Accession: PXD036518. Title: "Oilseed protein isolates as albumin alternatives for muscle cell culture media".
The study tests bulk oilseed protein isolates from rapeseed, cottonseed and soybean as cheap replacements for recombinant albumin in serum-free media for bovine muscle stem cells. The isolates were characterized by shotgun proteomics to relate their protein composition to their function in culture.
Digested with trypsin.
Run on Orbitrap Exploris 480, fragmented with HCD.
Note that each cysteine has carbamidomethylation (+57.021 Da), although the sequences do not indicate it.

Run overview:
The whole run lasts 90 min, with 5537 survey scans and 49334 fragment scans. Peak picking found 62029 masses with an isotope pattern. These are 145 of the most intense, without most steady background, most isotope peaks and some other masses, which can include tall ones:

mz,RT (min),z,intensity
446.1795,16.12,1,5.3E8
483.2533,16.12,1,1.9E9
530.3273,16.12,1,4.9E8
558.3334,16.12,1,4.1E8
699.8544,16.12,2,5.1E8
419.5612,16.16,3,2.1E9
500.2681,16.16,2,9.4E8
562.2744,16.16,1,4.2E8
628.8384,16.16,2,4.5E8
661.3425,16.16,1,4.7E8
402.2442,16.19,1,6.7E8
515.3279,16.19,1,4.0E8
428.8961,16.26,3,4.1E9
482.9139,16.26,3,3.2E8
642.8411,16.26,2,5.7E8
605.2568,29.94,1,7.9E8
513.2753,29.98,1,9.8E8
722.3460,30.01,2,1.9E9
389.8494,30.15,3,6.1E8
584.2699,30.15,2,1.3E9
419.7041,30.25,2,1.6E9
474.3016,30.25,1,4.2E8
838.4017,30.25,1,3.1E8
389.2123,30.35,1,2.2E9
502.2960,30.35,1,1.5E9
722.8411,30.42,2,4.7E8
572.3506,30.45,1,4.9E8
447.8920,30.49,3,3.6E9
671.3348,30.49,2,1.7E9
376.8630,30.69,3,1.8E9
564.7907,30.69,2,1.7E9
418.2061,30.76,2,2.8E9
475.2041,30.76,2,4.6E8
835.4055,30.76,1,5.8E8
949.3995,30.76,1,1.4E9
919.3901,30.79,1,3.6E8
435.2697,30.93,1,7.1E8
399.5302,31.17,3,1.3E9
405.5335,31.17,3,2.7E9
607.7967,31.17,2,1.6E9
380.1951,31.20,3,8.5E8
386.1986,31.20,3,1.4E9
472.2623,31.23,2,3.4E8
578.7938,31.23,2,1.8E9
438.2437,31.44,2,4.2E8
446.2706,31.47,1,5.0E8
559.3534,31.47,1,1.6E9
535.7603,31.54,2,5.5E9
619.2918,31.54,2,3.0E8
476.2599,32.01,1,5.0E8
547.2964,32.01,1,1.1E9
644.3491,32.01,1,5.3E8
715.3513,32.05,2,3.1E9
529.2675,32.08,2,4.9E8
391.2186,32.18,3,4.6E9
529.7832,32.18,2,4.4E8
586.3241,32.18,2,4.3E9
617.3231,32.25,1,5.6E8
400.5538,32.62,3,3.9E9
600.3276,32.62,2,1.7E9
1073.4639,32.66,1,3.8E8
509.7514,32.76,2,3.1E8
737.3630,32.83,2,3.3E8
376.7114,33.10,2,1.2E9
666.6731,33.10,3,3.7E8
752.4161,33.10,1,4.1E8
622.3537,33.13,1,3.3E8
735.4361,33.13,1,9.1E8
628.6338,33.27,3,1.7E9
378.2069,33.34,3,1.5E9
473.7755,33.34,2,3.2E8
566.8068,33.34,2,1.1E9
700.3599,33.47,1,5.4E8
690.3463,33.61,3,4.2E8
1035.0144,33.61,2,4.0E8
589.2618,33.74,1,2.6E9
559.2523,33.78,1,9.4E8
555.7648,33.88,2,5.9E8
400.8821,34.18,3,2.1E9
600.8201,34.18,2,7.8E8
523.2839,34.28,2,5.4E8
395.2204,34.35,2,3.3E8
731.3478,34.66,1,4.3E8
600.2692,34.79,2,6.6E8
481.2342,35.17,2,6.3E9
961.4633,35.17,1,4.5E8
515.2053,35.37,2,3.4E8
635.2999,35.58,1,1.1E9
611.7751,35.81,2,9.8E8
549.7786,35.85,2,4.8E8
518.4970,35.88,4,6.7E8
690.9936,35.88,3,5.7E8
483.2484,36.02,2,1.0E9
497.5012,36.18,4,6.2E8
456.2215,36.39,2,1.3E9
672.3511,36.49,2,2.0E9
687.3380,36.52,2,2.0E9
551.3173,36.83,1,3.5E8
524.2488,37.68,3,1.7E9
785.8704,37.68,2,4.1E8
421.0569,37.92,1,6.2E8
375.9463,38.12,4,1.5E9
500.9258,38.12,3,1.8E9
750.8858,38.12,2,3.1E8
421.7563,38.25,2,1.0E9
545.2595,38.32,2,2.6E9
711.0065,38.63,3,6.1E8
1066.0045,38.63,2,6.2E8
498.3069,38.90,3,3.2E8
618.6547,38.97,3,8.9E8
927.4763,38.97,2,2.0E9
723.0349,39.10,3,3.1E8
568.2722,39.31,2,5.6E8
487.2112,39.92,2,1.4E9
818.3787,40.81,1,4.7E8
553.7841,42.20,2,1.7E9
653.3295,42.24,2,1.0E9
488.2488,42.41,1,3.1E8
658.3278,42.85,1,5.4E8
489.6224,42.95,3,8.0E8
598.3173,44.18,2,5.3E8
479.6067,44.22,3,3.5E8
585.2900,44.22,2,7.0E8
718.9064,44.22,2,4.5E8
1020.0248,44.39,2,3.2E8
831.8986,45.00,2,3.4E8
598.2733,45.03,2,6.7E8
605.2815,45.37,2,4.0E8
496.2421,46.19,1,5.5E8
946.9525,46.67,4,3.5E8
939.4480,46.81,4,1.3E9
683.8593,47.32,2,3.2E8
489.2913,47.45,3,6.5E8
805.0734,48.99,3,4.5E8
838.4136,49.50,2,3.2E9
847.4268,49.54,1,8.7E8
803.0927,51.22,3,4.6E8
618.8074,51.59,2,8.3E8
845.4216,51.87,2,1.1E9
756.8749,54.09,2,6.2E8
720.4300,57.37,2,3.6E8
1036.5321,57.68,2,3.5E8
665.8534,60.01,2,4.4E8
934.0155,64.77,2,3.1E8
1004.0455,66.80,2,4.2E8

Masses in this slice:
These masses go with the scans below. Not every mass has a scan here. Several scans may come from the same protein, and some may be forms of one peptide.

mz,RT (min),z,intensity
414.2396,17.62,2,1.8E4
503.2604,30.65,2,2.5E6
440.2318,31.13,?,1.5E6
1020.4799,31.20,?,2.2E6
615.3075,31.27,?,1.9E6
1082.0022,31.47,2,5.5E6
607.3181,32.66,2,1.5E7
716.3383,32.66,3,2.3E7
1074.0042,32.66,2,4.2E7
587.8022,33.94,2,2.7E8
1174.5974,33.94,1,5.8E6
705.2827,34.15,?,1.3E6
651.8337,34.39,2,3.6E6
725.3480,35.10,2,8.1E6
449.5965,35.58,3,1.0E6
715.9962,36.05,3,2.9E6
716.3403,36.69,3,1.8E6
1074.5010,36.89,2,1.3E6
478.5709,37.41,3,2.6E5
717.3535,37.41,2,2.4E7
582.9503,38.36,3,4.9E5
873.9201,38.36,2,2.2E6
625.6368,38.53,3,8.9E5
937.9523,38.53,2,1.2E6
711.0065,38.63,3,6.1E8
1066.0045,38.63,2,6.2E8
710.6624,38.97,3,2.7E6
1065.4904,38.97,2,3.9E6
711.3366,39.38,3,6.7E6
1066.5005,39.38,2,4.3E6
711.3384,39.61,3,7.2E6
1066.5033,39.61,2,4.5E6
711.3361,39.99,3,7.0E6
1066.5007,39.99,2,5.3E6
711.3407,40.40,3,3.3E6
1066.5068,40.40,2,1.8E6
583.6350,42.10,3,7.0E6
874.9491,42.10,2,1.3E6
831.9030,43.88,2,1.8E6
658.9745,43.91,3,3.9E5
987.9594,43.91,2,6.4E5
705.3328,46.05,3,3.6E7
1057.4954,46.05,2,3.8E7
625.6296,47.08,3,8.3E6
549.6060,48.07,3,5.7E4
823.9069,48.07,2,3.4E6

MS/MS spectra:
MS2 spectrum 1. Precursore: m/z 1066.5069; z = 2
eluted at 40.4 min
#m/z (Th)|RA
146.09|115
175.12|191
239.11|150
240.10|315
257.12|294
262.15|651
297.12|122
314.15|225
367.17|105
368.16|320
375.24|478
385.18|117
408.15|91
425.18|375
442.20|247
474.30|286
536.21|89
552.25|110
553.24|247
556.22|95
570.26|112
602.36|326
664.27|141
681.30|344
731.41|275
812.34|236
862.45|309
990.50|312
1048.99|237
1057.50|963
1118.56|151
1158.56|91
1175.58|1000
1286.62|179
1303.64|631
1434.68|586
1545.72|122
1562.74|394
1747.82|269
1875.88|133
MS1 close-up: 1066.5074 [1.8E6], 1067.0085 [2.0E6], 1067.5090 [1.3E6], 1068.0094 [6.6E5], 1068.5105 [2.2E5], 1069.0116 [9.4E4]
Proposed peptides:
- QQQGQQMQGQQMQ[Deamidated]QVISR (prob. 95%)
From: Napin embryo-specific (P09893)
Annotated peaks:
- y1, 175.12
- b2-H2O, 239.11
- b2-NH3, 240.10
- b2, 257.12
- y2, 262.15
- int(QQG), 314.15
- b3-H2O, 367.17
- b3-NH3, 368.16
- y3, 375.24
- b3, 385.18
- b4-NH3, 425.18
- b4, 442.20
- y4, 474.30
- b5-H2O, 552.25
- b5-NH3, 553.24
- b5, 570.26
- y5, 602.36
- b6-NH3, 681.30
- y6, 731.41
- b7-NH3, 812.34
- y7, 862.45
- y8, 990.50
- p-H2O^2, 1057.50
- y9, 1118.56
- y10-NH3, 1158.56
- y10, 1175.58
- y11-NH3, 1286.62
- y11, 1303.64
- y12, 1434.68
- y13-NH3, 1545.72
- y13, 1562.74
- y15, 1747.82
- y16, 1875.88

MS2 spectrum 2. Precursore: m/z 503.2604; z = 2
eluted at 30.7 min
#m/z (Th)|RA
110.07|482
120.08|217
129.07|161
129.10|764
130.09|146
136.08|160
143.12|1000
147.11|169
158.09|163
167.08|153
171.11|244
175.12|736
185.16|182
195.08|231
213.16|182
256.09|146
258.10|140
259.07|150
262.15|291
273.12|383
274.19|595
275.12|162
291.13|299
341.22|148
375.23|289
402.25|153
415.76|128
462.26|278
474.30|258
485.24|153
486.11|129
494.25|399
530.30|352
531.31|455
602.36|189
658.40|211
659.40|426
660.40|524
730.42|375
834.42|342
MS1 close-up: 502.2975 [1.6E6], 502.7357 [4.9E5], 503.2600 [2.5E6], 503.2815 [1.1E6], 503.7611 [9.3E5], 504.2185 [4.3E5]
Relative to scan 1, the neutral mass is about 1126.49 Da lighter. Recurring here: that scan's y1, y2, y3, y4 and y5.
Proposed peptides:
- QM[Oxidation]QQVISR (prob. 99%)
From: Napin embryo-specific (P09893)
Annotated peaks:
- y1-NH3, 158.09
- y1, 175.12
- b2-NH3, 259.07
- y2, 262.15
- int(QVI), 341.22
- y3, 375.23
- y4, 474.30
- p-H2O^2, 494.25
- y5, 602.36
- y6, 730.42

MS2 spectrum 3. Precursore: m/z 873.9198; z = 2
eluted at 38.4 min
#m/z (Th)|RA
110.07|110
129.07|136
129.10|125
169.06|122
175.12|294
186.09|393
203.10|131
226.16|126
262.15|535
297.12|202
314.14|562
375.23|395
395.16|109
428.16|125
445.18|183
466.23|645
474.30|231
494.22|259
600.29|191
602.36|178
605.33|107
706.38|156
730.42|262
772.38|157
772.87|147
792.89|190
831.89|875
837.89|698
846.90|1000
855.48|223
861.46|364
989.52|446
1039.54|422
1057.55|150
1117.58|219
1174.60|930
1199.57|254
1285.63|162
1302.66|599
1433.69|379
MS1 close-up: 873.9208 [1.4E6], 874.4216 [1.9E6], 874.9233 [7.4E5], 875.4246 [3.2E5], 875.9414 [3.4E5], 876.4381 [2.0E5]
Against scan 1, this peptide measures about 385.17 Da lighter. Shared peaks include scan 1's y1, y2, y3, y4 and y5.
Proposed peptides:
- GQQMQGQQMQQVISR (prob. 99%)
From: Napin embryo-specific (P09893)
Annotated peaks:
- b2-NH3, 169.06
- y1, 175.12
- b2, 186.09
- y2, 262.15
- b3-NH3, 297.12
- b3, 314.14
- y3, 375.23
- b4-NH3, 428.16
- b4, 445.18
- y4, 474.30
- y5, 602.36
- y6, 730.42
- y13-H2O^2, 772.38
- y13-NH3^2, 772.87
- y7, 861.46
- y8, 989.52
- y9, 1117.58
- y10, 1174.60
- y11-NH3, 1285.63
- y11, 1302.66
- y12, 1433.69

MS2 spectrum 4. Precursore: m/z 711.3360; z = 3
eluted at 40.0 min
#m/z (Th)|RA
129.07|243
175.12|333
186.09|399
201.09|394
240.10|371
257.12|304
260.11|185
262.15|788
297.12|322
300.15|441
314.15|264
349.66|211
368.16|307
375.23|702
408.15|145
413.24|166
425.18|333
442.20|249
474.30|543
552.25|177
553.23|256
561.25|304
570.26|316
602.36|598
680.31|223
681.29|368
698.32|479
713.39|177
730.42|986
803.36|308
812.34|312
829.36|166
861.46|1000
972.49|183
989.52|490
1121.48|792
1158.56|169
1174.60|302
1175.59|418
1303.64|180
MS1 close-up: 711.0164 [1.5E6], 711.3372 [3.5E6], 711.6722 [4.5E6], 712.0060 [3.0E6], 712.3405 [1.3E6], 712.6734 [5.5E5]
Same neutral mass as scan 1, in a different charge state and at about the same time. A modification may sit on another residue here, which would move the fragments between the two sites. The peaks in common include that scan's b5, y1, y2, y3, y4, y5, y10 and y11.
Proposed peptides:
- QQQGQQMQGQ[Deamidated]QMQQVISR (prob. 60%)
- QQQGQQMQ[Deamidated]GQQMQQVISR (prob. 30%)
These differ only in where the modification sits.
From: Napin embryo-specific (P09893)
Annotated peaks under the best match:
- y1, 175.12
- int(QG), 186.09
- b2-NH3, 240.10
- b2, 257.12
- int(QM), 260.11
- y2, 262.15
- int(QQG), 314.15
- b3-NH3, 368.16
- y3, 375.23
- b4-NH3, 425.18
- b4, 442.20
- y4, 474.30
- b5-H2O, 552.25
- b5-NH3, 553.23
- b5, 570.26
- y5, 602.36
- b6-H2O, 680.31
- b6-NH3, 681.29
- b6, 698.32
- y6-NH3, 713.39
- y6, 730.42
- b7-NH3, 812.34
- b7, 829.36
- y7, 861.46
- y8-NH3, 972.49
- y8, 989.52
- y10-NH3, 1158.56
- y10, 1175.59
- y11, 1303.64

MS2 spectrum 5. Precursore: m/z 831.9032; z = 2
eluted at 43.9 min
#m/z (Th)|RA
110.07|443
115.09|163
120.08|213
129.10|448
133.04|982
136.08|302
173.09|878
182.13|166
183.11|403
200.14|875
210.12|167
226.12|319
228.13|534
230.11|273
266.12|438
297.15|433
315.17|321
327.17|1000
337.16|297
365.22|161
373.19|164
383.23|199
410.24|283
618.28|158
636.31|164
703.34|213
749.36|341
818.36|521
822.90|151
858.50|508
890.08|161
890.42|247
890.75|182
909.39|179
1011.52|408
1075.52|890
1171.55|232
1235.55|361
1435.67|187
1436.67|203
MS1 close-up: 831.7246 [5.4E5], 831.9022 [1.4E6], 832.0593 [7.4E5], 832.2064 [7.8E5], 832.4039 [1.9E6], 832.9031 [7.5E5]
Proposed peptides:
- QVSICPFQKTM[Oxidation]PGPG (prob. 99%)
From: Napin embryo-specific (P09893)
Annotated peaks:
- F immonium, 120.08
- C(cam) immonium, 133.04
- y2, 173.09
- a2, 200.14
- b2-H2O, 210.12
- b2, 228.13
- y3, 230.11
- b3-H2O, 297.15
- b3, 315.17
- y4, 327.17
- int(PFQ), 373.19
- b4-H2O, 410.24
- y11^2, 618.28
- y7, 703.34
- int(PFQKTM[Oxidation]), 749.36
- p-H2O^2, 822.90
- y10-CH4SO, 1011.52
- y10, 1075.52
- y11-CH4SO, 1171.55
- y11, 1235.55
- y13, 1435.67
- y13+i, 1436.67

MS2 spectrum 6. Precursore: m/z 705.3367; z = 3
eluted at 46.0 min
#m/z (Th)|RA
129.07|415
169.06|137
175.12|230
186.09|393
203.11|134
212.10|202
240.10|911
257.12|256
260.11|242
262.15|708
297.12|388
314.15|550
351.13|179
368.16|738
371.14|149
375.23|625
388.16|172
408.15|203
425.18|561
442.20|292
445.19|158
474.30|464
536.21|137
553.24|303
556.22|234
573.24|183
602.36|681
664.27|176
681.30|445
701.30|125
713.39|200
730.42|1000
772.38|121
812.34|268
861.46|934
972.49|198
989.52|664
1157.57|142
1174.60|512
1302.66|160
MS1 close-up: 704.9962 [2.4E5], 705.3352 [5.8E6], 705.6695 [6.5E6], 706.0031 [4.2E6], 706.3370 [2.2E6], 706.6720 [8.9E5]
Compared with scan 1, this peptide measures about 18.01 Da lighter. Shared peaks include scan 1's y1, y2, y3, y4 and y5.
Proposed peptides:
- [Gln->pyro-Glu]-QQQGQQMQGQQMQQVISR (prob. 99%)
From: Napin embryo-specific (P09893)
Annotated peaks:
- y1, 175.12
- int(QG), 186.09
- a2, 212.10
- b2, 240.10
- int(QQ), 257.12
- int(QM), 260.11
- y2, 262.15
- int(QQG), 314.15
- b3-NH3, 351.13
- b3, 368.16
- y3, 375.23
- int(QQM), 388.16
- b4-NH3, 408.15
- b4, 425.18
- int(QQGQ), 442.20
- int(GQQM), 445.19
- y4, 474.30
- b5-NH3, 536.21
- b5, 553.24
- y5, 602.36
- b6-NH3, 664.27
- b6, 681.30
- y6-NH3, 713.39
- y6, 730.42
- y13-H2O^2, 772.38
- b7, 812.34
- y7, 861.46
- y8-NH3, 972.49
- y8, 989.52
- y10-NH3, 1157.57
- y10, 1174.60
- y11, 1302.66

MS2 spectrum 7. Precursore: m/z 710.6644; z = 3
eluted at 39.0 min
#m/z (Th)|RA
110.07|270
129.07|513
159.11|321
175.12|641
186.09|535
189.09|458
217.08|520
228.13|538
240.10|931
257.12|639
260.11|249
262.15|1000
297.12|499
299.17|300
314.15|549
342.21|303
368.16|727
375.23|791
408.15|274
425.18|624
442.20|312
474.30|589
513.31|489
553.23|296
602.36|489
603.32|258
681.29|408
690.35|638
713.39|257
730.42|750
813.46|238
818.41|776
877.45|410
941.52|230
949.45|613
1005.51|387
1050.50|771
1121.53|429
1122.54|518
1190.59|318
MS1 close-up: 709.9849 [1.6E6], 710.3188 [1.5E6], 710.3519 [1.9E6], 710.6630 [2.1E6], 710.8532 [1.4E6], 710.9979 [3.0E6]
Relative to scan 6, the neutral mass is about 15.98 Da heavier. Shared peaks include scan 6's b5, b6, y1, y2, y3, y4, y5 and y6. Moved by the same mass: that scan's y7 to 877.45, y8 to 1005.51, y10 to 1190.59.
Proposed peptides:
- [Gln->pyro-Glu]-QQQGQQMQGQQM[Oxidation]QQVISR (prob. 99%)
From: Napin embryo-specific (P09893)
Annotated peaks:
- y1, 175.12
- int(QG), 186.09
- int(QV), 228.13
- b2, 240.10
- int(QQ), 257.12
- int(QM), 260.11
- y2, 262.15
- int(QQG), 314.15
- b3, 368.16
- y3, 375.23
- b4-NH3, 408.15
- b4, 425.18
- int(QQGQ), 442.20
- y4, 474.30
- b5, 553.23
- y5, 602.36
- b6, 681.29
- y6-NH3, 713.39
- y6, 730.42
- y7-CH4SO, 813.46
- y7, 877.45
- y8-CH4SO, 941.52
- y8, 1005.51
- y10, 1190.59

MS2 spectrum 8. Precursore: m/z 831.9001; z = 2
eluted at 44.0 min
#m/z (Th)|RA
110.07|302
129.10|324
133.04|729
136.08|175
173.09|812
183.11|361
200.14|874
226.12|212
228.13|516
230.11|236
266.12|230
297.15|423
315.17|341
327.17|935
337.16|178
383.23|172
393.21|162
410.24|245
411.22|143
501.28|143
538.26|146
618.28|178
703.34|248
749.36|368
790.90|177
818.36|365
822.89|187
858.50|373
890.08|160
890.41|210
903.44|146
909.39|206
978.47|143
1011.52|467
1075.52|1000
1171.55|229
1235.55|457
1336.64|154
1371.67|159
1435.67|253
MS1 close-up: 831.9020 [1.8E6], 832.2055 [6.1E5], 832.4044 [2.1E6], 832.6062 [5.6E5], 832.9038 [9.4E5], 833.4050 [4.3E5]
Same precursor as scan 5 and at about the same time. Recurring here: that scan's y2, y3, y4, y7, y10, y11, y11^2 and y13.
Proposed peptides:
- QVSICPFQKTM[Oxidation]PGPG (prob. 99%)
From: Napin embryo-specific (P09893)
Annotated peaks:
- C(cam) immonium, 133.04
- y2, 173.09
- a2, 200.14
- b2, 228.13
- y3, 230.11
- b3-H2O, 297.15
- b3, 315.17
- y4, 327.17
- b4-H2O, 410.24
- b4-NH3, 411.22
- int(PFQK), 501.28
- y10^2, 538.26
- y11^2, 618.28
- y7, 703.34
- int(PFQKTM[Oxidation]), 749.36
- p-H2O^2, 822.89
- y9, 978.47
- y10-CH4SO, 1011.52
- y10, 1075.52
- y11-CH4SO, 1171.55
- y11, 1235.55
- b11, 1336.64
- y13-CH4SO, 1371.67
- y13, 1435.67

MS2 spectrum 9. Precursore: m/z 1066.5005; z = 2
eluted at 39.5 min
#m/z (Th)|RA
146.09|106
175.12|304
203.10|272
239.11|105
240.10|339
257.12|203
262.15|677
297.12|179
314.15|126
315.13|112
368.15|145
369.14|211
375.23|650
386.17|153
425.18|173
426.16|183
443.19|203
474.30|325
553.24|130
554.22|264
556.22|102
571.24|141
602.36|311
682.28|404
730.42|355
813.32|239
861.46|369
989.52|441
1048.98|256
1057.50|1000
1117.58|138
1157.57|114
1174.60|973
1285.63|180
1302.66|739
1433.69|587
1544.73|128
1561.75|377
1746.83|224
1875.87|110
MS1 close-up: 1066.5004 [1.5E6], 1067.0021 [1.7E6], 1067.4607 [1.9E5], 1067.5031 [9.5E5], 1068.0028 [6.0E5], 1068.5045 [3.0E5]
Same precursor as scan 1. A modification may sit on another residue here, which would move the fragments between the two sites. The peaks in common include that scan's b2, y1, y2, y3, y4, y5 and y16.
Proposed peptides:
- QQQ[Deamidated]GQQMQGQQMQQVISR (prob. 99%)
From: Napin embryo-specific (P09893)
Annotated peaks:
- y1, 175.12
- b2-H2O, 239.11
- b2-NH3, 240.10
- b2, 257.12
- y2, 262.15
- int(GQQ), 314.15
- int(QQ[Deamidated]G), 315.13
- b3-H2O, 368.15
- b3-NH3, 369.14
- y3, 375.23
- b3, 386.17
- b4-H2O, 425.18
- b4-NH3, 426.16
- b4, 443.19
- y4, 474.30
- b5-H2O, 553.24
- b5-NH3, 554.22
- b5, 571.24
- y5, 602.36
- b6-NH3, 682.28
- y6, 730.42
- b7-NH3, 813.32
- y7, 861.46
- y8, 989.52
- p-H2O^2, 1057.50
- y9, 1117.58
- y10-NH3, 1157.57
- y10, 1174.60
- y11-NH3, 1285.63
- y11, 1302.66
- y12, 1433.69
- y13-NH3, 1544.73
- y13, 1561.75
- y15, 1746.83
- y16, 1875.87

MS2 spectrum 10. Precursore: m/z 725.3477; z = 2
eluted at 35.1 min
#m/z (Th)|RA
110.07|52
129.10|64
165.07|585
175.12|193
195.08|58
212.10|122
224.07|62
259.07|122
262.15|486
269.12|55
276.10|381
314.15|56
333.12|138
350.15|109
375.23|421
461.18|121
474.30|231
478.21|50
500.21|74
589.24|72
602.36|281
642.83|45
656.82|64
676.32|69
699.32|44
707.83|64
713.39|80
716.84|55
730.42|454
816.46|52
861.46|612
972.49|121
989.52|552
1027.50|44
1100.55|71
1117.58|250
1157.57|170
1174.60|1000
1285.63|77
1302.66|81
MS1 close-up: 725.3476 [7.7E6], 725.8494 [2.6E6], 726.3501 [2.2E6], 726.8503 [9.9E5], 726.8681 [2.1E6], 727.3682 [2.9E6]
Compared with scan 2, the neutral mass is about 444.17 Da heavier. Shared peaks include scan 2's y1, y2, y3, y4, y5 and y6.
Proposed peptides:
- M[Oxidation]QGQQMQQVISR (prob. 99%)
From: Napin embryo-specific (P09893)
Annotated peaks:
- y1, 175.12
- b2-CH4SO, 212.10
- b2-NH3, 259.07
- y2, 262.15
- b3-CH4SO, 269.12
- b2, 276.10
- int(QGQ), 314.15
- b3, 333.12
- y3, 375.23
- b4, 461.18
- y4, 474.30
- b5, 589.24
- y5, 602.36
- y11-H2O^2, 642.83
- y6-NH3, 713.39
- p-NH3^2, 716.84
- y6, 730.42
- y7, 861.46
- y8-NH3, 972.49
- y8, 989.52
- y9-NH3, 1100.55
- y9, 1117.58
- y10-NH3, 1157.57
- y10, 1174.60
- y11-NH3, 1285.63
- y11, 1302.66

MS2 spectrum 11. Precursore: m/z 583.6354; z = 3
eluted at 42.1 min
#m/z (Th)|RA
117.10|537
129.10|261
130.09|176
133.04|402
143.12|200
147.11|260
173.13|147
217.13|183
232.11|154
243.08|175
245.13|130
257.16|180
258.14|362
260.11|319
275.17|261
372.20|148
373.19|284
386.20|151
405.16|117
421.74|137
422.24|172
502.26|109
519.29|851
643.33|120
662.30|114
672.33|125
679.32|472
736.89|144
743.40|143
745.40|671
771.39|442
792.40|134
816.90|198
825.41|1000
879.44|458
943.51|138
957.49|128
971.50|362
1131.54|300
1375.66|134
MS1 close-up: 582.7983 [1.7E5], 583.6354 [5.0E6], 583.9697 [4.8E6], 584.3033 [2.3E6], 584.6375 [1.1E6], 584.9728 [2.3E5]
Proposed peptides:
- VCNIRQVSICPFQK (prob. 99%)
From: Napin embryo-specific (P09893)
Annotated peaks:
- y1-H2O, 129.10
- y1-NH3, 130.09
- C(cam) immonium, 133.04
- y1, 147.11
- int(PF-CO), 217.13
- a2, 232.11
- int(PF), 245.13
- y2-H2O, 257.16
- y2-NH3, 258.14
- b2, 260.11
- y2, 275.17
- int(PFQ), 373.19
- b6^2, 386.20
- int(CPF), 405.16
- y3, 422.24
- y4-NH3, 502.26
- y4, 519.29
- b5, 643.33
- y5-NH3, 662.30
- y5, 679.32
- y12-NH3^2, 736.89
- a6, 743.40
- y12^2, 745.40
- b6, 771.39
- y6, 792.40
- y13-NH3^2, 816.90
- y13^2, 825.41
- y7, 879.44
- b8, 957.49

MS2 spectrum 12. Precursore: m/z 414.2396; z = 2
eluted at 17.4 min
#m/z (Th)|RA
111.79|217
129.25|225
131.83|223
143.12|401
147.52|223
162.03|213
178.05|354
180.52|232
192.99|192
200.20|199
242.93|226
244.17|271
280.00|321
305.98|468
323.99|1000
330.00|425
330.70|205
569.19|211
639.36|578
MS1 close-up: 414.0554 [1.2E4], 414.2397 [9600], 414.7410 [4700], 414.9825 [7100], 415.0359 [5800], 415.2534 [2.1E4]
Proposed peptides: no confident match

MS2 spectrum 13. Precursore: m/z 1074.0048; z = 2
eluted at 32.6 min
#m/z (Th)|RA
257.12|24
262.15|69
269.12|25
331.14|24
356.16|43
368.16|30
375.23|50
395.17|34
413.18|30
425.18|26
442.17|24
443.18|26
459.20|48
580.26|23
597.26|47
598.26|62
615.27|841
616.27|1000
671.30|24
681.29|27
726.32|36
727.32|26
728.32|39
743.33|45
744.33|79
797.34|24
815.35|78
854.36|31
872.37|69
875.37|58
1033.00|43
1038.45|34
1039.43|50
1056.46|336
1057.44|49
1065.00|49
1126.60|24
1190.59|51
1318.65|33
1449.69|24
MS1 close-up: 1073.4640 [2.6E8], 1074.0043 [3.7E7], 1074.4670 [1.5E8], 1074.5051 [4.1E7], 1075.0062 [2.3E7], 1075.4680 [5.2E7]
Relative to scan 7, this peptide measures about 17.02 Da heavier. The peaks in common include that scan's y2, y3 and y10. Shifted by that mass: that scan's b2 to 257.12.
Proposed peptides:
- QQQGQQMQGQQM[Oxidation]QQVISR (prob. 90%)
From: Napin embryo-specific (P09893)
Annotated peaks:
- b2, 257.12
- y2, 262.15
- b3-NH3, 368.16
- y3, 375.23
- b4-NH3, 425.18
- b6-NH3, 681.29
- p-H2O^2, 1065.00
- y10-CH4SO, 1126.60
- y10, 1190.59
- y11, 1318.65
- y12, 1449.69

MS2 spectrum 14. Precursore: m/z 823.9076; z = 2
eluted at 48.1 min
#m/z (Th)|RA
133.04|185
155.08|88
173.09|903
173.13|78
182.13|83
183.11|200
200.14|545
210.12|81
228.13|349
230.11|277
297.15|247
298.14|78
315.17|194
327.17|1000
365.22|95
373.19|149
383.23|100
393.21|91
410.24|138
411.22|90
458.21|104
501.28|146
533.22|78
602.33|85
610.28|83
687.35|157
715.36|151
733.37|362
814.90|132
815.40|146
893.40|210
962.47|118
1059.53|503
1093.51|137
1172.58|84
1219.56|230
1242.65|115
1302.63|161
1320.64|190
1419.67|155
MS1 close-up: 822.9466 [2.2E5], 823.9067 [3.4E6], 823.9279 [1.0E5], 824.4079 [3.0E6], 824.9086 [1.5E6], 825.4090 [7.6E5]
Compared with scan 8, this peptide measures about 15.98 Da lighter. Shared peaks include that scan's b2, b3, y2, y3 and y4. Moved by the same mass: that scan's b11 to 1320.64, y7 to 687.35, y9 to 962.47, y10 to 1059.53, y11 to 1219.56.
Proposed peptides:
- QVSICPFQKTMPGPG (prob. 99%)
From: Napin embryo-specific (P09893)
Annotated peaks:
- C(cam) immonium, 133.04
- y2-H2O, 155.08
- y2, 173.09
- a2, 200.14
- b2-H2O, 210.12
- b2, 228.13
- y3, 230.11
- b3-H2O, 297.15
- b3-NH3, 298.14
- b3, 315.17
- y4, 327.17
- int(PFQ), 373.19
- b4-H2O, 410.24
- b4-NH3, 411.22
- y5, 458.21
- int(PFQK), 501.28
- int(CPFQ), 533.22
- int(PFQKT), 602.33
- y11^2, 610.28
- y7, 687.35
- int(PFQKTM), 733.37
- p-H2O^2, 814.90
- y8, 815.40
- y9, 962.47
- y10, 1059.53
- b10-NH3, 1172.58
- y11, 1219.56
- b11-H2O, 1302.63
- b11, 1320.64
- y13, 1419.67

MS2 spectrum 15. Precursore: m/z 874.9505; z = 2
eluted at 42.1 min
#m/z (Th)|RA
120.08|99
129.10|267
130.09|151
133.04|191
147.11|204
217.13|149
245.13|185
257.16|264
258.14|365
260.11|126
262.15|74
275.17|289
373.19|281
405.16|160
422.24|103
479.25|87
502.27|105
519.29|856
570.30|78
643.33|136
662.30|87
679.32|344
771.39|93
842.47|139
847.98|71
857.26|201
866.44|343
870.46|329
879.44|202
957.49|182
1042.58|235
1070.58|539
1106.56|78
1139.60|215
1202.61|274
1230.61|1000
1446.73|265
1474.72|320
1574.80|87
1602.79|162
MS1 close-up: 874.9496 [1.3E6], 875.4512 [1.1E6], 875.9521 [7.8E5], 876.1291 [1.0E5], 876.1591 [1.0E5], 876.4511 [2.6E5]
Same neutral mass as scan 11, at another charge and at about the same time. Recurring here: that scan's b6, b8, y1, y2, y3, y4, y5 and y7.
Proposed peptides:
- VCNIRQVSICPFQK (prob. 99%)
From: Napin embryo-specific (P09893)
Annotated peaks:
- F immonium, 120.08
- y1-H2O, 129.10
- y1-NH3, 130.09
- C(cam) immonium, 133.04
- y1, 147.11
- int(PF-CO), 217.13
- int(PF), 245.13
- y2-H2O, 257.16
- y2-NH3, 258.14
- b2, 260.11
- y2, 275.17
- int(PFQ), 373.19
- int(CPF), 405.16
- y3, 422.24
- b8^2, 479.25
- y4-NH3, 502.27
- y4, 519.29
- b5, 643.33
- y5-NH3, 662.30
- y5, 679.32
- b6, 771.39
- a7, 842.47
- p-NH3^2, 866.44
- b7, 870.46
- y7, 879.44
- b8, 957.49
- a9, 1042.58
- b9, 1070.58
- y9, 1106.56
- a10, 1202.61
- b10, 1230.61
- a12, 1446.73
- b12, 1474.72
- b13, 1602.79

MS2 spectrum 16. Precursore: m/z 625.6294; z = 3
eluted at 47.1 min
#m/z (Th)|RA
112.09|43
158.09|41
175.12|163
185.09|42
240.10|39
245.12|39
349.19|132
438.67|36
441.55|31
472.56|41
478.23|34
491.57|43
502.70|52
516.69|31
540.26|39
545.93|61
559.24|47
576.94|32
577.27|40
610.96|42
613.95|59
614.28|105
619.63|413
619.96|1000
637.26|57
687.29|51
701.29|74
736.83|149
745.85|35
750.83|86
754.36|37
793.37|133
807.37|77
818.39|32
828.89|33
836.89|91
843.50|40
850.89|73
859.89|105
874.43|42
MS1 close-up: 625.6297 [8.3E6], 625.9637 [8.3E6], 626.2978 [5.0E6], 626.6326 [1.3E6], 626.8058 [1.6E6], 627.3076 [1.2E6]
Proposed peptides: unknown

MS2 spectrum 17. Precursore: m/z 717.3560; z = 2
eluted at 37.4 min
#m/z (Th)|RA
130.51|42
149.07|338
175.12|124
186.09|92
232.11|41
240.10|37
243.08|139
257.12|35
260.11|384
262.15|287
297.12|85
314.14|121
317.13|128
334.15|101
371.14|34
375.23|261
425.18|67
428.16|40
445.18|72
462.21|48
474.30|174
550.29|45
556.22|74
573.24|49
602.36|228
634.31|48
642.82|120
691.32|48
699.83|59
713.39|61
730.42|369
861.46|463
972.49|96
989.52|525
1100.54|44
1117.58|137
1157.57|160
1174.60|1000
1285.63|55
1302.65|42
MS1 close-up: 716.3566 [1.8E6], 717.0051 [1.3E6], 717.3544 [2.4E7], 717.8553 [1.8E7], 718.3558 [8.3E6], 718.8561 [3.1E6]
Compared with scan 10, this peptide measures about 15.98 Da lighter. The peaks in common include that scan's y4, y5, y6, y7, y8, y9, y10 and y11. Shifted by that mass: that scan's b4 to 445.18, b5 to 573.24.
Proposed peptides:
- MQGQQMQQVISR (prob. 99%)
From: Napin embryo-specific (P09893)
Annotated peaks:
- y1, 175.12
- int(QG), 186.09
- a2, 232.11
- b2-NH3, 243.08
- int(QQ), 257.12
- b2, 260.11
- y2, 262.15
- int(QGQ), 314.14
- b3, 317.13
- y3, 375.23
- b4-NH3, 428.16
- b4, 445.18
- y4, 474.30
- y9-H2O^2, 550.29
- b5-NH3, 556.22
- b5, 573.24
- y5, 602.36
- y11-H2O^2, 642.82
- y6-NH3, 713.39
- y6, 730.42
- y7, 861.46
- y8-NH3, 972.49
- y8, 989.52
- y9-NH3, 1100.54
- y9, 1117.58
- y10-NH3, 1157.57
- y10, 1174.60
- y11-NH3, 1285.63
- y11, 1302.65

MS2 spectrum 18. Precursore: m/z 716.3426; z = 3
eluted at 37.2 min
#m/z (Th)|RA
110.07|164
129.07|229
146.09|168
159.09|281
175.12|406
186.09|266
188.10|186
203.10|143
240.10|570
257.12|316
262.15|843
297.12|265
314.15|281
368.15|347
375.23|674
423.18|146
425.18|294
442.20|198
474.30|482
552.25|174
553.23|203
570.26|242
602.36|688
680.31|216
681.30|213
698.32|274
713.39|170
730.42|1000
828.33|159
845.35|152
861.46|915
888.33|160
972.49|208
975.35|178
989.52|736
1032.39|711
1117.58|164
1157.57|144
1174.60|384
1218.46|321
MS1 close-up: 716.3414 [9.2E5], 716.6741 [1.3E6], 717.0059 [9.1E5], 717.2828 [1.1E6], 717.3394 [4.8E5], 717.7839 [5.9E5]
The same neutral mass as scan 13, in a different charge state, but 5 min later. A modification may sit on another residue here, which would move the fragments between the two sites. The peaks in common include that scan's b2, y2 and y3.
Proposed peptides:
- QQQGQQM[Oxidation]QGQQMQQVISR (prob. 99%)
From: Napin embryo-specific (P09893)
Annotated peaks:
- y1, 175.12
- int(QG), 186.09
- b2-NH3, 240.10
- b2, 257.12
- y2, 262.15
- int(QQG), 314.15
- b3-NH3, 368.15
- y3, 375.23
- b4-NH3, 425.18
- b4, 442.20
- y4, 474.30
- b5-H2O, 552.25
- b5-NH3, 553.23
- b5, 570.26
- y5, 602.36
- b6-H2O, 680.31
- b6-NH3, 681.30
- b6, 698.32
- y6-NH3, 713.39
- y6, 730.42
- b7-NH3, 828.33
- b7, 845.35
- y7, 861.46
- y8-NH3, 972.49
- y8, 989.52
- y9, 1117.58
- y10-NH3, 1157.57
- y10, 1174.60

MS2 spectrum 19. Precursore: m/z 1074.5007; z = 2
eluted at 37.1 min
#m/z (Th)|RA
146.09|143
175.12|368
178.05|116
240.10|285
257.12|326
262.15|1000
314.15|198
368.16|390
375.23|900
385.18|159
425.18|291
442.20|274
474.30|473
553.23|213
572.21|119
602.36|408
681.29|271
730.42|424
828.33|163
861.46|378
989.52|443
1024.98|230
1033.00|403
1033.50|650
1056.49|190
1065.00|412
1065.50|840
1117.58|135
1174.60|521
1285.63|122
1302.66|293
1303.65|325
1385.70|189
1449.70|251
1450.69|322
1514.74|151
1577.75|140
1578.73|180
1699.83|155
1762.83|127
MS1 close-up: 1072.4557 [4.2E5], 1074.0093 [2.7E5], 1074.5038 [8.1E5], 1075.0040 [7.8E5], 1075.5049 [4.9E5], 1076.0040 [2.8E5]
Proposed peptides:
- QQQGQQM[Oxidation]QGQQMQQVISR selected as M+1 (prob. 85%)
From: Napin embryo-specific (P09893)
Annotated peaks:
- y1, 175.12
- b2-NH3, 240.10
- b2, 257.12
- y2, 262.15
- int(QQG), 314.15
- b3-NH3, 368.16
- y3, 375.23
- b3, 385.18
- b4-NH3, 425.18
- b4, 442.20
- y4, 474.30
- b5-NH3, 553.23
- y5, 602.36
- b6-NH3, 681.29
- y6, 730.42
- b7-NH3, 828.33
- y7, 861.46
- y8, 989.52
- p-H2O^2, 1065.00
- p-NH3^2, 1065.50
- y9, 1117.58
- y10, 1174.60
- y11-NH3, 1285.63
- y11, 1302.66
- y11+i, 1303.65
- y12-CH4SO, 1385.70
- y12, 1449.70
- y13, 1577.75
- y15, 1762.83

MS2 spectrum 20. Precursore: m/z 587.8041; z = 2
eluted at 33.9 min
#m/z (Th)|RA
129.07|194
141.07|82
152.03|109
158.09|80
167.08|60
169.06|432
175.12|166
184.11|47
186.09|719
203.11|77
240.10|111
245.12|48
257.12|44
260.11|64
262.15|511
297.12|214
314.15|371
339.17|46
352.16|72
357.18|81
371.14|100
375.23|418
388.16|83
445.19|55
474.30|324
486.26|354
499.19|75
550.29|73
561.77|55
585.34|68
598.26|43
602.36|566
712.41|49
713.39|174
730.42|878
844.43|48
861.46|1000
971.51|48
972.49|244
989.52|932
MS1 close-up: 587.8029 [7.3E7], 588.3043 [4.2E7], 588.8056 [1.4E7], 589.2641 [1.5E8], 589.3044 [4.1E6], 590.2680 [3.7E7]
Relative to scan 17, the neutral mass is about 259.10 Da lighter. Shared peaks include scan 17's y1, y2, y3, y4, y5, y6, y7 and y8. Shifted by that mass: that scan's b4 to 186.09 (b2 here), b5 to 314.15 (b3 here).
Proposed peptides:
- GQQMQQVISR (prob. 99%)
From: Napin embryo-specific (P09893)
Annotated peaks:
- a2, 158.09
- b2-NH3, 169.06
- y1, 175.12
- b2, 186.09
- y2-NH3, 245.12
- int(QQ), 257.12
- int(QM), 260.11
- y2, 262.15
- b3-NH3, 297.12
- b3, 314.15
- y3, 375.23
- int(QQM), 388.16
- b4, 445.19
- y4, 474.30
- y8-H2O^2, 486.26
- y9-H2O^2, 550.29
- y5-NH3, 585.34
- y5, 602.36
- y6-H2O, 712.41
- y6-NH3, 713.39
- y6, 730.42
- y7-NH3, 844.43
- y7, 861.46
- y8-H2O, 971.51
- y8-NH3, 972.49
- y8, 989.52

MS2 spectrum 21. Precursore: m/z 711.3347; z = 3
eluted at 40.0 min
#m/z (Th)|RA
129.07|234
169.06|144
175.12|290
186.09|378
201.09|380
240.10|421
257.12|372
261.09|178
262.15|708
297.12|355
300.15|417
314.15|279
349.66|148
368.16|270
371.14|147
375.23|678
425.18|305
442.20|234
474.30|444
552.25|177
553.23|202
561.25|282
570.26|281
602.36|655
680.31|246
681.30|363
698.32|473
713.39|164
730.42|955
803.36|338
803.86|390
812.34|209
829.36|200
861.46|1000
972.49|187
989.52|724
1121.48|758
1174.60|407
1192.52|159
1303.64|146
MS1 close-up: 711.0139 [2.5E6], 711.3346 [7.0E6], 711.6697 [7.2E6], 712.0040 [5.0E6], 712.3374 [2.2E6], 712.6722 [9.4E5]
The same neutral mass as scan 9, in a different charge state. A modification may sit on another residue here, which would move the fragments between the two sites. Shared peaks include scan 9's y2, y3, y4, y5, y6, y7, y8 and y10.
Proposed peptides:
- QQQGQQMQ[Deamidated]GQQMQQVISR (prob. 95%)
From: Napin embryo-specific (P09893)
Annotated peaks:
- y1, 175.12
- int(QG), 186.09
- b2-NH3, 240.10
- b2, 257.12
- int(MQ[Deamidated]), 261.09
- y2, 262.15
- int(QQG), 314.15
- b3-NH3, 368.16
- y3, 375.23
- b4-NH3, 425.18
- b4, 442.20
- y4, 474.30
- b5-H2O, 552.25
- b5-NH3, 553.23
- b5, 570.26
- y5, 602.36
- b6-H2O, 680.31
- b6-NH3, 681.30
- b6, 698.32
- y6-NH3, 713.39
- y6, 730.42
- b7-NH3, 812.34
- b7, 829.36
- y7, 861.46
- y8-NH3, 972.49
- y8, 989.52
- y10, 1174.60
- y11, 1303.64

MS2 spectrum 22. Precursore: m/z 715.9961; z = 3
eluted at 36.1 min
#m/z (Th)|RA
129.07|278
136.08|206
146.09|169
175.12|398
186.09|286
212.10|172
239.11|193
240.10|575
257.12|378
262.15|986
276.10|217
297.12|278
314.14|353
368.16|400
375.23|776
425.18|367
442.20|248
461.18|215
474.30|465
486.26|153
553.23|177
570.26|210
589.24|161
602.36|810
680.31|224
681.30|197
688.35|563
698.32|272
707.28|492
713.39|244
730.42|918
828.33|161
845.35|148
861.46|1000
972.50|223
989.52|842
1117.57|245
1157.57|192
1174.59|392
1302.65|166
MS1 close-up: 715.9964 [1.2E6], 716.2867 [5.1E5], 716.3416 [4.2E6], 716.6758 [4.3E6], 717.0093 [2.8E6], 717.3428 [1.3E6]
Against scan 7, this peptide measures about 16.00 Da heavier. The peaks in common include scan 7's b5, b6, y1, y2, y3, y4, y5 and y6.
Proposed peptides:
- [Gln->pyro-Glu]-QQQGQQM[Oxidation]QGQQM[Oxidation]QQVISR (prob. 99%)
From: Napin embryo-specific (P09893)
Annotated peaks:
- y1, 175.12
- int(QG), 186.09
- a2, 212.10
- b2, 240.10
- int(QQ), 257.12
- y2, 262.15
- int(QM[Oxidation]), 276.10
- int(QQG), 314.14
- b3, 368.16
- y3, 375.23
- b4, 425.18
- int(QQGQ), 442.20
- int(GQQM[Oxidation]), 461.18
- y4, 474.30
- b5, 553.23
- y5, 602.36
- b6, 681.30
- y6-NH3, 713.39
- y6, 730.42
- b7, 828.33

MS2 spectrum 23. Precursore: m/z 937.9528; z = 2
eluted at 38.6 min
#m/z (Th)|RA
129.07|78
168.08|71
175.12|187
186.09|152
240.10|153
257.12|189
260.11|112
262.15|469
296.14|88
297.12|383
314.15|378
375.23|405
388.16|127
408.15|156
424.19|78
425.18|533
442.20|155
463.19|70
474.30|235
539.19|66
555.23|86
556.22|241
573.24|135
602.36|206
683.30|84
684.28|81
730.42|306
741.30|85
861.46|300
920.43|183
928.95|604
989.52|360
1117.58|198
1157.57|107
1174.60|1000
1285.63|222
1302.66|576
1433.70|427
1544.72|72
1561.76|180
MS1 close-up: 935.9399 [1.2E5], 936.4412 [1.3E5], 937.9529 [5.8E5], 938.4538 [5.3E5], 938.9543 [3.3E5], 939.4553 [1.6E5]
Against scan 3, this peptide measures about 128.07 Da heavier. Recurring here: that scan's y5, y6, y7, y8, y9, y10, y11 and y12. Shifted by that mass: scan 3's b2 to 314.15 (b3 here), b3 to 442.20 (b4 here), b4 to 573.24 (b5 here).
Proposed peptides:
- QGQQMQGQQMQQVISR (prob. 99%)
From: Napin embryo-specific (P09893)
Annotated peaks:
- b2-H2O, 168.08
- y1, 175.12
- b2, 186.09
- int(QQ), 257.12
- int(QM), 260.11
- y2, 262.15
- b3-H2O, 296.14
- b3-NH3, 297.12
- b3, 314.15
- y3, 375.23
- int(QQM), 388.16
- b4-H2O, 424.19
- b4-NH3, 425.18
- b4, 442.20
- y4, 474.30
- b5-H2O, 555.23
- b5-NH3, 556.22
- b5, 573.24
- y5, 602.36
- b6-H2O, 683.30
- b6-NH3, 684.28
- y6, 730.42
- b7-NH3, 741.30
- y7, 861.46
- p-H2O^2, 928.95
- y8, 989.52
- y9, 1117.58
- y10-NH3, 1157.57
- y10, 1174.60
- y11-NH3, 1285.63
- y11, 1302.66
- y12, 1433.70
- y13-NH3, 1544.72
- y13, 1561.76

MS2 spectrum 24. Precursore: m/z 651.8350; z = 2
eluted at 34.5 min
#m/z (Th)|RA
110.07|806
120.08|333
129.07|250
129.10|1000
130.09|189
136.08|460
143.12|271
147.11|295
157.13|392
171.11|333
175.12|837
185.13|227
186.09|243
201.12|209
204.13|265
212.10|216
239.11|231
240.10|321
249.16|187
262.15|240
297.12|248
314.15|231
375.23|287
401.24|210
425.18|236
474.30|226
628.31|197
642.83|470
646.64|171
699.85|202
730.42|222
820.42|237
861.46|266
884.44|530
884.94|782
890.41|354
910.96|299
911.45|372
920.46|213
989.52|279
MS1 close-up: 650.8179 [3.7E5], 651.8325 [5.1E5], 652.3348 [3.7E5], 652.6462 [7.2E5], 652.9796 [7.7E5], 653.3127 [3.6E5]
Against scan 20, this peptide measures about 128.06 Da heavier. The peaks in common include scan 20's y1, y2, y3, y4, y6, y7 and y8. Moved by the same mass: scan 20's b2 to 314.15 (b3 here).
Proposed peptides:
- QGQQMQQVISR (prob. 99%)
From: Napin embryo-specific (P09893)
Annotated peaks:
- y1, 175.12
- b2, 186.09
- y2, 262.15
- b3-NH3, 297.12
- b3, 314.15
- y3, 375.23
- b4-NH3, 425.18
- y4, 474.30
- p-H2O^2, 642.83
- y6, 730.42
- y7, 861.46
- y8, 989.52

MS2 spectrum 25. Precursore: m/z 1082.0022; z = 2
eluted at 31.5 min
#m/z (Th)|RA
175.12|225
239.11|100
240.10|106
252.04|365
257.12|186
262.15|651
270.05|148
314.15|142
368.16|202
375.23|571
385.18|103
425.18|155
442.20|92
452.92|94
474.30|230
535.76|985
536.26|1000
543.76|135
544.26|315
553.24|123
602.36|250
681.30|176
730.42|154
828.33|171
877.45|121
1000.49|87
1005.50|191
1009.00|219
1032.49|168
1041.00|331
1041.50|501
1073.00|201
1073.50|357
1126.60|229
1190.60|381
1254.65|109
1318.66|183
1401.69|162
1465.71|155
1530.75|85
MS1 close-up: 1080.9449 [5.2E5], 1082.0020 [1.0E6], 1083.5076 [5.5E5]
Against scan 18, the neutral mass is about 15.98 Da heavier. The peaks in common include that scan's b2, b4, y1, y2, y3, y4, y5 and y6. Shifted by that mass: that scan's y7 to 877.45, y10 to 1190.60.
Proposed peptides:
- QQQGQQM[Oxidation]QGQQM[Oxidation]QQVISR (prob. 99%)
From: Napin embryo-specific (P09893)
Annotated peaks:
- y1, 175.12
- b2-H2O, 239.11
- b2-NH3, 240.10
- b2, 257.12
- y2, 262.15
- int(QQG), 314.15
- b3-NH3, 368.16
- y3, 375.23
- b3, 385.18
- b4-NH3, 425.18
- b4, 442.20
- y4, 474.30
- b5-NH3, 553.24
- y5, 602.36
- b6-NH3, 681.30
- y6, 730.42
- b7-NH3, 828.33
- y7, 877.45
- p-H2O^2, 1073.00
- p-NH3^2, 1073.50
- y10-CH4SO, 1126.60
- y10, 1190.60
- y11-CH4SO, 1254.65
- y12-CH4SO, 1401.69

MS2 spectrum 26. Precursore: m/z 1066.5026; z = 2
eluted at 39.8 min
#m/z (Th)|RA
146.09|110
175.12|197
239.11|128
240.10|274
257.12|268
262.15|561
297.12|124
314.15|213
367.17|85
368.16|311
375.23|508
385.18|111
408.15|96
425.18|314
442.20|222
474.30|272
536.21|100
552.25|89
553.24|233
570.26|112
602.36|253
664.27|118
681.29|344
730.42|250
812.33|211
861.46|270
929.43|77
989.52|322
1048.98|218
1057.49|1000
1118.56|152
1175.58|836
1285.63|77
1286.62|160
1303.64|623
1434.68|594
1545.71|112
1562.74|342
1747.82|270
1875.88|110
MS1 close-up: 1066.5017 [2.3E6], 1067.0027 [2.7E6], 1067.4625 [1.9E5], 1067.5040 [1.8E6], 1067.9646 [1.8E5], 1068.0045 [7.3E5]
Same precursor as scan 9 and at about the same time. A modification may sit on another residue here, which would move the fragments between the two sites. Shared peaks include that scan's y2, y3, y4, y5, y6, y7, y8 and y16.
Proposed peptides:
- QQQGQQMQGQ[Deamidated]QMQQVISR (prob. 95%)
From: Napin embryo-specific (P09893)
Annotated peaks:
- y1, 175.12
- b2-H2O, 239.11
- b2-NH3, 240.10
- b2, 257.12
- y2, 262.15
- int(QQG), 314.15
- b3-H2O, 367.17
- b3-NH3, 368.16
- y3, 375.23
- b3, 385.18
- b4-NH3, 425.18
- b4, 442.20
- y4, 474.30
- b5-H2O, 552.25
- b5-NH3, 553.24
- b5, 570.26
- y5, 602.36
- b6-NH3, 681.29
- y6, 730.42
- b7-NH3, 812.33
- y7, 861.46
- y16-H2O^2, 929.43
- y8, 989.52
- p-H2O^2, 1057.49
- y9, 1118.56
- y10, 1175.58
- y11-H2O, 1285.63
- y11-NH3, 1286.62
- y11, 1303.64
- y12, 1434.68
- y13-NH3, 1545.71
- y13, 1562.74
- y15, 1747.82
- y16, 1875.88

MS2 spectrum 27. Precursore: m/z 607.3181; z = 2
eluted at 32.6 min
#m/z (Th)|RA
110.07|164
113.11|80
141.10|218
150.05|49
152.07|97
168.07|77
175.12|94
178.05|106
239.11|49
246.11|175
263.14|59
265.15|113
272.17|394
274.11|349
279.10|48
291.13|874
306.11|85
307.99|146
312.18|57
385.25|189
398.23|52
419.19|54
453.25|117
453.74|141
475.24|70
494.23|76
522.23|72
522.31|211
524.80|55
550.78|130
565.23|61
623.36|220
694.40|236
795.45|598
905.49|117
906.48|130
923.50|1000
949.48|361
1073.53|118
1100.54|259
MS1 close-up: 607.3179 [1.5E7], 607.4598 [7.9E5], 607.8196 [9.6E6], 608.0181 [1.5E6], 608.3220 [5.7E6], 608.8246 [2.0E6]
Proposed peptides:
- [Formyl]-VYQTATHLPR (prob. 65%)
From: Napin embryo-specific (P09893), if the peptide is right
Annotated peaks:
- H immonium, 110.07
- y1, 175.12
- int(TH), 239.11
- a2, 263.14
- y2, 272.17
- b2, 291.13
- y5^2, 312.18
- y3, 385.25
- y7^2, 398.23
- b3, 419.19
- y8-H2O^2, 453.25
- y8-NH3^2, 453.74
- y4, 522.31
- y5, 623.36
- y6, 694.40
- y7, 795.45
- y8-H2O, 905.49
- y8-NH3, 906.48
- y8, 923.50

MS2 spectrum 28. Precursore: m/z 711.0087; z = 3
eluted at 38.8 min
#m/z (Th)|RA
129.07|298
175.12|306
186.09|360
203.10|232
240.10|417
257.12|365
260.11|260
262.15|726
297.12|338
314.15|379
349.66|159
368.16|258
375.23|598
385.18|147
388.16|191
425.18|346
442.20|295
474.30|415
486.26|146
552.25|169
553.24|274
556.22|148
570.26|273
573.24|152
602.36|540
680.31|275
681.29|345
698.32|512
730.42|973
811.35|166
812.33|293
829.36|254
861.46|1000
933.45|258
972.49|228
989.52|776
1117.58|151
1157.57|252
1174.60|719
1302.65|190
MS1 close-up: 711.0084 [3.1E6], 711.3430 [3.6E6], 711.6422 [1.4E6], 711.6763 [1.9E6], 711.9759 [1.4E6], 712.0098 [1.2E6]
Relative to scan 21, the neutral mass is about 0.98 Da lighter. Shared peaks include that scan's y2, y3, y4, y5, y6, y7, y8 and y10. Moved by the same mass: scan 21's y11 to 1302.65.
Proposed peptides:
- QQQGQQMQGQQMQQVISR (prob. 99%)
From: Napin embryo-specific (P09893)
Annotated peaks:
- y1, 175.12
- int(QG), 186.09
- b2-NH3, 240.10
- b2, 257.12
- int(QM), 260.11
- y2, 262.15
- int(QQG), 314.15
- b3-NH3, 368.16
- y3, 375.23
- b3, 385.18
- int(QQM), 388.16
- b4-NH3, 425.18
- b4, 442.20
- y4, 474.30
- y8-H2O^2, 486.26
- b5-H2O, 552.25
- b5-NH3, 553.24
- b5, 570.26
- y5, 602.36
- b6-H2O, 680.31
- b6-NH3, 681.29
- b6, 698.32
- y6, 730.42
- b7-H2O, 811.35
- b7-NH3, 812.33
- b7, 829.36
- y7, 861.46
- y8-NH3, 972.49
- y8, 989.52
- y9, 1117.58
- y10-NH3, 1157.57
- y10, 1174.60
- y11, 1302.65

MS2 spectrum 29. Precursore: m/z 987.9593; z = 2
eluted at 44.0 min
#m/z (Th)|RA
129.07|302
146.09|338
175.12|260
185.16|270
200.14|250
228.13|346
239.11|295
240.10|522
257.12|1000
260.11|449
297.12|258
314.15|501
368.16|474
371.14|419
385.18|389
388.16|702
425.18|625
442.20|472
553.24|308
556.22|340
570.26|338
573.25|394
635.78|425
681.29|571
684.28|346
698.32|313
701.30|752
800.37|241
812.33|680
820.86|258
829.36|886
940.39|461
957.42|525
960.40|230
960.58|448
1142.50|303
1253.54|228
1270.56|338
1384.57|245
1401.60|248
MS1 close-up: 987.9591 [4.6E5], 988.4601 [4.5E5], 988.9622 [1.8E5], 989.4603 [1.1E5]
Against scan 28, this peptide measures about 156.10 Da lighter. The peaks in common include that scan's b2, b3, b4, b5, b6 and b7.
Proposed peptides:
- QQQGQQMQGQQMQQVIS (prob. 99%)
From: Napin embryo-specific (P09893)
Annotated peaks:
- int(QV-CO), 200.14
- int(QV), 228.13
- b2-H2O, 239.11
- b2-NH3, 240.10
- b2, 257.12
- int(QM), 260.11
- int(QQG), 314.15
- b3-NH3, 368.16
- b3, 385.18
- int(QQM), 388.16
- b4-NH3, 425.18
- b4, 442.20
- b5-NH3, 553.24
- b5, 570.26
- b6-NH3, 681.29
- b6, 698.32
- b7-NH3, 812.33
- b7, 829.36
- b8-NH3, 940.39
- b8, 957.42
- b10, 1142.50
- b11-NH3, 1253.54
- b11, 1270.56
- b12-NH3, 1384.57
- b12, 1401.60

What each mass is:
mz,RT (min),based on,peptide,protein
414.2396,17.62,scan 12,not assigned,-
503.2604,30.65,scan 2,QM[Oxidation]QQVISR,Napin embryo-specific (P09893)
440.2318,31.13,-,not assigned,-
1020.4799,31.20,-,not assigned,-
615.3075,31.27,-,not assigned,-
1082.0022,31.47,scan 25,QQQGQQM[Oxidation]QGQQM[Oxidation]QQVISR,Napin embryo-specific (P09893)
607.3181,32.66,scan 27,[Formyl]-VYQTATHLPR (uncertain),"Napin embryo-specific (P09893), if the peptide is right"
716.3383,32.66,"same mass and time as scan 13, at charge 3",QQQGQQMQGQQM[Oxidation]QQVISR,Napin embryo-specific (P09893)
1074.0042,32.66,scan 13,QQQGQQMQGQQM[Oxidation]QQVISR,Napin embryo-specific (P09893)
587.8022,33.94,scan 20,GQQMQQVISR,Napin embryo-specific (P09893)
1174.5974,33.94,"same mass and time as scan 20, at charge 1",GQQMQQVISR,Napin embryo-specific (P09893)
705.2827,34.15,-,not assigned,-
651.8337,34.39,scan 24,QGQQMQQVISR,Napin embryo-specific (P09893)
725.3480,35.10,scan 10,M[Oxidation]QGQQMQQVISR,Napin embryo-specific (P09893)
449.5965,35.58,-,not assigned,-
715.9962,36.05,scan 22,[Gln->pyro-Glu]-QQQGQQM[Oxidation]QGQQM[Oxidation]QQVISR,Napin embryo-specific (P09893)
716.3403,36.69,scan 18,QQQGQQM[Oxidation]QGQQMQQVISR,Napin embryo-specific (P09893)
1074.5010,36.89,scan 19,QQQGQQM[Oxidation]QGQQMQQVISR selected as M+1,Napin embryo-specific (P09893)
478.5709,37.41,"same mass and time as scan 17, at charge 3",MQGQQMQQVISR,Napin embryo-specific (P09893)
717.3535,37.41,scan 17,MQGQQMQQVISR,Napin embryo-specific (P09893)
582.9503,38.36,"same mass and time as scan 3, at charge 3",GQQMQGQQMQQVISR,Napin embryo-specific (P09893)
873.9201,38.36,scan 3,GQQMQGQQMQQVISR,Napin embryo-specific (P09893)
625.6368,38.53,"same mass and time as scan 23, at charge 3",QGQQMQGQQMQQVISR,Napin embryo-specific (P09893)
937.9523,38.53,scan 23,QGQQMQGQQMQQVISR,Napin embryo-specific (P09893)
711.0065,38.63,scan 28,QQQGQQMQGQQMQQVISR,Napin embryo-specific (P09893)
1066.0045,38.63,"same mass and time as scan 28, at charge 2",QQQGQQMQGQQMQQVISR,Napin embryo-specific (P09893)
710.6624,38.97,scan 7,[Gln->pyro-Glu]-QQQGQQMQGQQM[Oxidation]QQVISR,Napin embryo-specific (P09893)
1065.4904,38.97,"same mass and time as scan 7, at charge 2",[Gln->pyro-Glu]-QQQGQQMQGQQM[Oxidation]QQVISR,Napin embryo-specific (P09893)
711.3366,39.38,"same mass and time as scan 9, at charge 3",QQQ[Deamidated]GQQMQGQQMQQVISR,Napin embryo-specific (P09893)
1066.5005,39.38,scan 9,QQQ[Deamidated]GQQMQGQQMQQVISR,Napin embryo-specific (P09893)
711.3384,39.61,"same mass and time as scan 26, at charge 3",QQQGQQMQGQ[Deamidated]QMQQVISR,Napin embryo-specific (P09893)
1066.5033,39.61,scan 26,QQQGQQMQGQ[Deamidated]QMQQVISR,Napin embryo-specific (P09893)
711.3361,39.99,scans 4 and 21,QQQGQQMQ[Deamidated]GQQMQQVISR,Napin embryo-specific (P09893)
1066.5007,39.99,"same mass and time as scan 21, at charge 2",QQQGQQMQ[Deamidated]GQQMQQVISR,Napin embryo-specific (P09893)
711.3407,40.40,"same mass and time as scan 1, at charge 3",QQQGQQMQGQQMQ[Deamidated]QVISR,Napin embryo-specific (P09893)
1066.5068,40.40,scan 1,QQQGQQMQGQQMQ[Deamidated]QVISR,Napin embryo-specific (P09893)
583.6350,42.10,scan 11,VCNIRQVSICPFQK,Napin embryo-specific (P09893)
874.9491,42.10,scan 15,VCNIRQVSICPFQK,Napin embryo-specific (P09893)
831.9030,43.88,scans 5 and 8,QVSICPFQKTM[Oxidation]PGPG,Napin embryo-specific (P09893)
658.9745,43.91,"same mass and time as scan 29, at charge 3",QQQGQQMQGQQMQQVIS,Napin embryo-specific (P09893)
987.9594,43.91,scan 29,QQQGQQMQGQQMQQVIS,Napin embryo-specific (P09893)
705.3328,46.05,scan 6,[Gln->pyro-Glu]-QQQGQQMQGQQMQQVISR,Napin embryo-specific (P09893)
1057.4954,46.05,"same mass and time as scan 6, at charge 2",[Gln->pyro-Glu]-QQQGQQMQGQQMQQVISR,Napin embryo-specific (P09893)
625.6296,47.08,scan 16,not assigned,-
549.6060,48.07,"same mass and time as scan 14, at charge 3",QVSICPFQKTMPGPG,Napin embryo-specific (P09893)
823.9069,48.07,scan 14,QVSICPFQKTMPGPG,Napin embryo-specific (P09893)

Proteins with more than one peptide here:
- Scans 1, 2, 3, 4, 5, 6, 7, 8, 9, 10, 11, 13, 14, 15, 17, 18, 19, 20, 21, 22, 23, 24, 25, 26, 28 and 29: 10 peptides of Napin embryo-specific (P09893). These scans cover residues 137-154 and 165-184 of its 186 residues. Scan 27 may belong here too.